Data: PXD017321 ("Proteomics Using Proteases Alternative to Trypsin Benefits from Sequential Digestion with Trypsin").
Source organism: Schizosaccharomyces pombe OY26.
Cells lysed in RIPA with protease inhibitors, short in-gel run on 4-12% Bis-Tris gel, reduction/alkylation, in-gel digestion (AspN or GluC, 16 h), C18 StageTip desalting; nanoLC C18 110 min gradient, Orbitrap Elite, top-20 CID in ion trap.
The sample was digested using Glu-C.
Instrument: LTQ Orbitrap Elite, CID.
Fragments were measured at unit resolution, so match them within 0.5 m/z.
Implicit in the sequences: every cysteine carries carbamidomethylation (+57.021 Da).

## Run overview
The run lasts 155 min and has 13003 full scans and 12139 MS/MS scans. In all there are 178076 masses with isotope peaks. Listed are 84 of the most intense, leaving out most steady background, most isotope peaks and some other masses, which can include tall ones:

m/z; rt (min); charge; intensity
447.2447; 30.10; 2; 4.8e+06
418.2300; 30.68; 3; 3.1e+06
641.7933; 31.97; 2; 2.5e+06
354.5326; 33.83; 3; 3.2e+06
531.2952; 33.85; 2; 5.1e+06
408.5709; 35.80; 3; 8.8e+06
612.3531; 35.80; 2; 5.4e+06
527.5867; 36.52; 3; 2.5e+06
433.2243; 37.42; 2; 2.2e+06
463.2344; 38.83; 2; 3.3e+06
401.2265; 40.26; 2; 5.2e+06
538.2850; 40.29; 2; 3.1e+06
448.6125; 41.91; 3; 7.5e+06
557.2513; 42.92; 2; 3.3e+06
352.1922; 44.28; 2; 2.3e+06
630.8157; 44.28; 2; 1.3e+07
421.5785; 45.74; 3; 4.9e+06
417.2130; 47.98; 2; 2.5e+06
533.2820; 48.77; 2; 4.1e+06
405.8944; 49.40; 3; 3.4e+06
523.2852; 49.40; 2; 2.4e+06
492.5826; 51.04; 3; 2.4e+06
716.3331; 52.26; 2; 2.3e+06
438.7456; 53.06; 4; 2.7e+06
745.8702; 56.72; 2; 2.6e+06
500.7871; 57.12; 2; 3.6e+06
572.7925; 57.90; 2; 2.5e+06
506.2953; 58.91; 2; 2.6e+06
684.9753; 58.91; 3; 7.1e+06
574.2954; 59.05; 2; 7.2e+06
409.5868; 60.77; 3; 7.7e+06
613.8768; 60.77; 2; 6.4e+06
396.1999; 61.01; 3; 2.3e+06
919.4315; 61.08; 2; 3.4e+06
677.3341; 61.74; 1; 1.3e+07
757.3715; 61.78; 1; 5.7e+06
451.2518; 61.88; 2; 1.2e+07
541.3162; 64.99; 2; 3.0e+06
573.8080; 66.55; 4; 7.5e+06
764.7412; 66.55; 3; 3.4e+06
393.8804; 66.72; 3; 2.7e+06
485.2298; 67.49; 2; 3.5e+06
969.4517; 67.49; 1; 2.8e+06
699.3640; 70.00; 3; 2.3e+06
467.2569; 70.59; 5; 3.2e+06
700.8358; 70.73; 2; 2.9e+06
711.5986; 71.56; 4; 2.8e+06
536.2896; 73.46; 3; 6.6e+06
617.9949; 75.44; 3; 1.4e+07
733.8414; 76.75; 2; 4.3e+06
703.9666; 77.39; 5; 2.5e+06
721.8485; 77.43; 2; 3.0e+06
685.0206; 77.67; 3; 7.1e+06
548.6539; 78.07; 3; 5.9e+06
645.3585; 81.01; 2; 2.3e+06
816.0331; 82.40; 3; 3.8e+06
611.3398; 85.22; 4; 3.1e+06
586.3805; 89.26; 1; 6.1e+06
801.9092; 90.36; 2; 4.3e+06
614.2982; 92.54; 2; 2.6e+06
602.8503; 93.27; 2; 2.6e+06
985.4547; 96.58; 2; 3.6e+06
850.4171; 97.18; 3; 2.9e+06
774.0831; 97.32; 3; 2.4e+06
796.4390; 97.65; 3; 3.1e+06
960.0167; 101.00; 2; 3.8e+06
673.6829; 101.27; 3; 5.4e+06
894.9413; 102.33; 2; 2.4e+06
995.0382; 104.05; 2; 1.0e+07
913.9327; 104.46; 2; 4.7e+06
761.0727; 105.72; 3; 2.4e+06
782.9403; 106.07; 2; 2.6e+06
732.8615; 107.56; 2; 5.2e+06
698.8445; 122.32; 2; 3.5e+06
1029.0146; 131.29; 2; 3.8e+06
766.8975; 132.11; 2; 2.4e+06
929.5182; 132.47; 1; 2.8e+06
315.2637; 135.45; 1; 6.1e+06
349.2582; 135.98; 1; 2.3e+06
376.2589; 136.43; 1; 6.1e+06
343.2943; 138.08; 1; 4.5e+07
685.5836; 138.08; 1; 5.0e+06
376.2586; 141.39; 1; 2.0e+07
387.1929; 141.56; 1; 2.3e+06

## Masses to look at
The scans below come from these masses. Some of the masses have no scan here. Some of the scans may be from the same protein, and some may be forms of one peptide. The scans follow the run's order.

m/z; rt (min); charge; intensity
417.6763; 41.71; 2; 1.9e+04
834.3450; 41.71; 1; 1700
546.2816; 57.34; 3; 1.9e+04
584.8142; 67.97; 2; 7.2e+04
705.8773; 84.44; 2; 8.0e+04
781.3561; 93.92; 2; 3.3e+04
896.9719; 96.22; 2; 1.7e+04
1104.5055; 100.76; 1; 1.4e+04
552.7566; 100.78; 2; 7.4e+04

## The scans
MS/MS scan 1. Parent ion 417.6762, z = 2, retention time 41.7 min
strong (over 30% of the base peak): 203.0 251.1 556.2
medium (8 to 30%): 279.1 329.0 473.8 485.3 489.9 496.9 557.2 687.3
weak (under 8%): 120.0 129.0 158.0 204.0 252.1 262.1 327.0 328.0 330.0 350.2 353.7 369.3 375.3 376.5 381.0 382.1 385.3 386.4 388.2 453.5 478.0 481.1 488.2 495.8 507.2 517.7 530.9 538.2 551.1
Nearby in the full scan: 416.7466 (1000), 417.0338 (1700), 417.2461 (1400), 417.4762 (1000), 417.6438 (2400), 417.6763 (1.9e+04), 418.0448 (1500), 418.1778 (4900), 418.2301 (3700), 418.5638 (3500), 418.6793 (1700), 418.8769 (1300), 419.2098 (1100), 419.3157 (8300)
ID: FMAAHEE
Chance of being right: 98%
Source protein: Eukaryotic translation initiation factor 3 subunit H (eif3h, Q9UT48)
Identified fragments: {"485.3": "y_4", "556.2": "y_5", "279.1": "b_2", "350.2": "b_3", "538.2": "y_5-H2O", "251.1": "a_2", "687.3": "y_6 or b_6", "557.2": "y_5 isotope"}

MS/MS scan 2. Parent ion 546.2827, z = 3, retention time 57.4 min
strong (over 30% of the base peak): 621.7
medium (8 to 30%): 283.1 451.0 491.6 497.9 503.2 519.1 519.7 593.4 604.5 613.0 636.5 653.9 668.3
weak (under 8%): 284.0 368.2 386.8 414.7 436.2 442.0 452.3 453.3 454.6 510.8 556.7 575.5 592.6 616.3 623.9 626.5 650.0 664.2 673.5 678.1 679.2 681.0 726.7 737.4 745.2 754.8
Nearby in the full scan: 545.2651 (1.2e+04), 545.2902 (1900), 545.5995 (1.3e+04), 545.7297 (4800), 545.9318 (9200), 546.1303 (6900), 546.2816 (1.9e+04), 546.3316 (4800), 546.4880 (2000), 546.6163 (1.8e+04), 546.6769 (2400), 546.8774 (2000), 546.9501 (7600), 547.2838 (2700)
ID: [-17.0265]-QGNLGFHQRQLARE
Chance of being right: 99%
Source protein: Eukaryotic translation initiation factor 3 subunit H (eif3h, Q9UT48)
Identified fragments: {"616.3": "y_5", "451.0": "y_7++", "519.7": "y_8++", "621.7": "y_10++", "678.1": "y_11++", "283.1": "b_3", "737.4": "b_7", "575.5": "b_10++", "436.2": "b_5-NH3"}

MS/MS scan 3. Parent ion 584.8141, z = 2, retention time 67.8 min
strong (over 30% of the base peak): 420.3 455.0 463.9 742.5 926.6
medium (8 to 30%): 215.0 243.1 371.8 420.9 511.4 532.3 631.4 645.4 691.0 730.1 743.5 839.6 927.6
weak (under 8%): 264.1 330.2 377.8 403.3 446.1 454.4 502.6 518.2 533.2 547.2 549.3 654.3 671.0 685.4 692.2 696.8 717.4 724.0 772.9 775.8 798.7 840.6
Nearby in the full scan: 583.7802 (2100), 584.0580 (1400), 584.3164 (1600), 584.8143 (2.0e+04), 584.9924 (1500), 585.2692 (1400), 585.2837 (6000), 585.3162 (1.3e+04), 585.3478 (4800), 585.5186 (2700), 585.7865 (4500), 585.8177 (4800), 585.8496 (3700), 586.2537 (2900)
ID: LESPPIERVE
Chance of being right: 99%
Source protein: Eukaryotic translation initiation factor 3 subunit H (eif3h, Q9UT48)
Identified fragments: {"403.3": "y_3", "532.3": "y_4", "645.4": "y_5", "742.5": "y_6", "371.8": "y_6++", "839.6": "y_7", "420.3": "y_7++", "926.6": "y_8", "463.9": "y_8++", "243.1": "b_2", "330.2": "b_3", "511.4": "b_9++", "455.0": "y_8-H2O++", "215.0": "a_2", "533.2": "y_4 isotope", "743.5": "y_6 isotope", "840.6": "y_7 isotope", "927.6": "y_8 isotope"}

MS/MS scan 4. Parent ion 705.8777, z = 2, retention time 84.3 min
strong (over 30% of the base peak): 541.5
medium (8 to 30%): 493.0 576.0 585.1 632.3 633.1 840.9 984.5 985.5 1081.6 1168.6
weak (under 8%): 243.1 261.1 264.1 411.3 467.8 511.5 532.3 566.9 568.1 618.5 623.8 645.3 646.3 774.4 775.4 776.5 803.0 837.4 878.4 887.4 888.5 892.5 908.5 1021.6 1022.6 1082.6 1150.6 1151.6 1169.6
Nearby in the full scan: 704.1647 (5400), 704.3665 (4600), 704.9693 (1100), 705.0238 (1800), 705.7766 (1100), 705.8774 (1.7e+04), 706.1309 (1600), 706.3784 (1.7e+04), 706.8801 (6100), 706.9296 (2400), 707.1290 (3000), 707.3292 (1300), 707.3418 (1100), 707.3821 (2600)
Relative to scan 3, this peptide measures about 242.13 Da heavier. Moved by the same mass, divided by the ion's charge: that scan's b_9++ to 632.3 (b_11++ here), y_3 to 645.3 (y_5 here), y_4 to 774.4 (y_6 here), y_5 to 887.4 (y_7 here), y_6 to 984.5 (y_8 here).
ID: LESPPIERVELE
Chance of being right: 99%
Source protein: Eukaryotic translation initiation factor 3 subunit H (eif3h, Q9UT48)
Identified fragments: {"261.1": "y_2", "645.3": "y_5", "774.4": "y_6", "887.4": "y_7", "984.5": "y_8", "493.0": "y_8++", "1081.6": "y_9", "541.5": "y_9++", "1168.6": "y_10", "585.1": "y_10++", "1021.6": "b_9", "632.3": "b_11++", "532.3": "y_9-H2O++", "576.0": "b_10++ or y_10-H2O++", "775.4": "y_6 isotope", "888.5": "y_7 isotope", "985.5": "y_8 isotope", "1022.6": "b_9 isotope", "1082.6": "y_9 isotope", "1169.6": "y_10 isotope"}

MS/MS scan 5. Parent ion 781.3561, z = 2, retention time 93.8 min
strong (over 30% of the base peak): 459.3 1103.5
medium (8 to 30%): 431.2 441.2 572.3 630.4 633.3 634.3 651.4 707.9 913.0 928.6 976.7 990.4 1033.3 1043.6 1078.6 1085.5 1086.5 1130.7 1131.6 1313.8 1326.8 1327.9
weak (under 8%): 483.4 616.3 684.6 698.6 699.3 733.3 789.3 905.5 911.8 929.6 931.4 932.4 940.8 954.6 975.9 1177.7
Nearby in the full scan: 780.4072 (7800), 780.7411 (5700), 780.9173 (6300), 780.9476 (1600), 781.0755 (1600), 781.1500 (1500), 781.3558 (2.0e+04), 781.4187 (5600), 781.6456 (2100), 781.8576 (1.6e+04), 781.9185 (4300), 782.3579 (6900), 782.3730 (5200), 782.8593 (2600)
ID: AALEDCESNLPLTE
Chance of being right: 90%
Source protein: Eukaryotic translation initiation factor 3 subunit H (eif3h, Q9UT48)
Identified fragments: {"459.3": "y_4", "572.3": "y_5", "1177.7": "y_10", "789.3": "b_7", "990.4": "b_9", "1103.5": "b_10", "441.2": "y_4-H2O", "1085.5": "b_10-H2O", "1086.5": "b_10-NH3"}

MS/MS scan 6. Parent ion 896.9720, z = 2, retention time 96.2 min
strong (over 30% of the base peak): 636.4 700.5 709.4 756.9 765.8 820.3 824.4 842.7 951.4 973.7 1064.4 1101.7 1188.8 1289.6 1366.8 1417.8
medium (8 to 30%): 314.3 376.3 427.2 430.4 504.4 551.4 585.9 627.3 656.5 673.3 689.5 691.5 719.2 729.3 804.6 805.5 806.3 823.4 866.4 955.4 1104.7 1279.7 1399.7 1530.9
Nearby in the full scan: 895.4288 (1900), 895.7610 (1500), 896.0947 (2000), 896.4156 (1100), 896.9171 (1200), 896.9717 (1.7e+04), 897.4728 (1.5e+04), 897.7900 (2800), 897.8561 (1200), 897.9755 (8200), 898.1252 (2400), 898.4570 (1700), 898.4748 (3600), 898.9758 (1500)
ID: SLLISSQIMKSTQIDE
Chance of being right: 99%
Source protein: Eukaryotic translation initiation factor 3 subunit H (eif3h, Q9UT48)
Identified fragments: {"376.3": "y_3", "504.4": "y_4", "820.3": "y_7", "951.4": "y_8", "1064.4": "y_9", "1279.7": "y_11", "1366.8": "y_12", "314.3": "b_3", "427.2": "b_4", "729.3": "b_7", "842.7": "b_8", "973.7": "b_9", "1101.7": "b_10", "551.4": "b_10++", "1188.8": "b_11", "1289.6": "b_12", "1417.8": "b_13", "709.4": "b_13++", "1530.9": "b_14", "765.8": "b_14++", "823.4": "b_15++", "824.4": "b_8-H2O", "955.4": "b_9-H2O", "1399.7": "b_13-H2O"}

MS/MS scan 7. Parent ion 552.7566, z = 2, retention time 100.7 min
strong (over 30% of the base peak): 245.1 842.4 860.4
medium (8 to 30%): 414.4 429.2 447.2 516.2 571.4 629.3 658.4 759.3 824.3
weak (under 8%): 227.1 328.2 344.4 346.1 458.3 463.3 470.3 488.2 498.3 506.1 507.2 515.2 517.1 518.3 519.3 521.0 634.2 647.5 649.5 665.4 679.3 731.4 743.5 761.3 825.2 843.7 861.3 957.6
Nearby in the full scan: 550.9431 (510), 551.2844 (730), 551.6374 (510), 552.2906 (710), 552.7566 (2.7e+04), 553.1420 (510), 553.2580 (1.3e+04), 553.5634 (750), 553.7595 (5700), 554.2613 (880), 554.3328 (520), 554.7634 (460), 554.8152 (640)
ID: [+42.0106]-SDTTSLNVPE
Chance of being right: 99%
Source protein: Eukaryotic translation initiation factor 3 subunit H (eif3h, Q9UT48)
Identified fragments: {"458.3": "y_4", "571.4": "y_5", "658.4": "y_6", "759.3": "y_7", "860.4": "y_8", "346.1": "b_3", "447.2": "b_4", "761.3": "b_7", "328.2": "b_3-H2O", "429.2": "b_4-H2O", "516.2": "b_5-H2O", "629.3": "b_6-H2O", "842.4": "b_8-H2O", "245.1": "b_2 or y_2", "517.1": "b_5-H2O isotope", "861.3": "y_8 isotope"}

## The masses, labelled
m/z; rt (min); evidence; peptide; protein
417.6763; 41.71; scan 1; FMAAHEE; eif3h
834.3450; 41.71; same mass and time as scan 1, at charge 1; FMAAHEE; eif3h
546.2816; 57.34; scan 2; [-17.0265]-QGNLGFHQRQLARE; eif3h
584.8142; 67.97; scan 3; LESPPIERVE; eif3h
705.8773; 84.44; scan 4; LESPPIERVELE; eif3h
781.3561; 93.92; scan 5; AALEDCESNLPLTE; eif3h
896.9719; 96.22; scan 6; SLLISSQIMKSTQIDE; eif3h
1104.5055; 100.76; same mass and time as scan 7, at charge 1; [+42.0106]-SDTTSLNVPE; eif3h
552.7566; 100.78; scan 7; [+42.0106]-SDTTSLNVPE; eif3h

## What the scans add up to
- Scans 1, 2, 3, 4, 5, 6 and 7: 7 peptides of Eukaryotic translation initiation factor 3 subunit H (eif3h, Q9UT48). These scans cover residues 2-23, 162-168, 221-234, 265-278 and 324-339 of its 357 residues.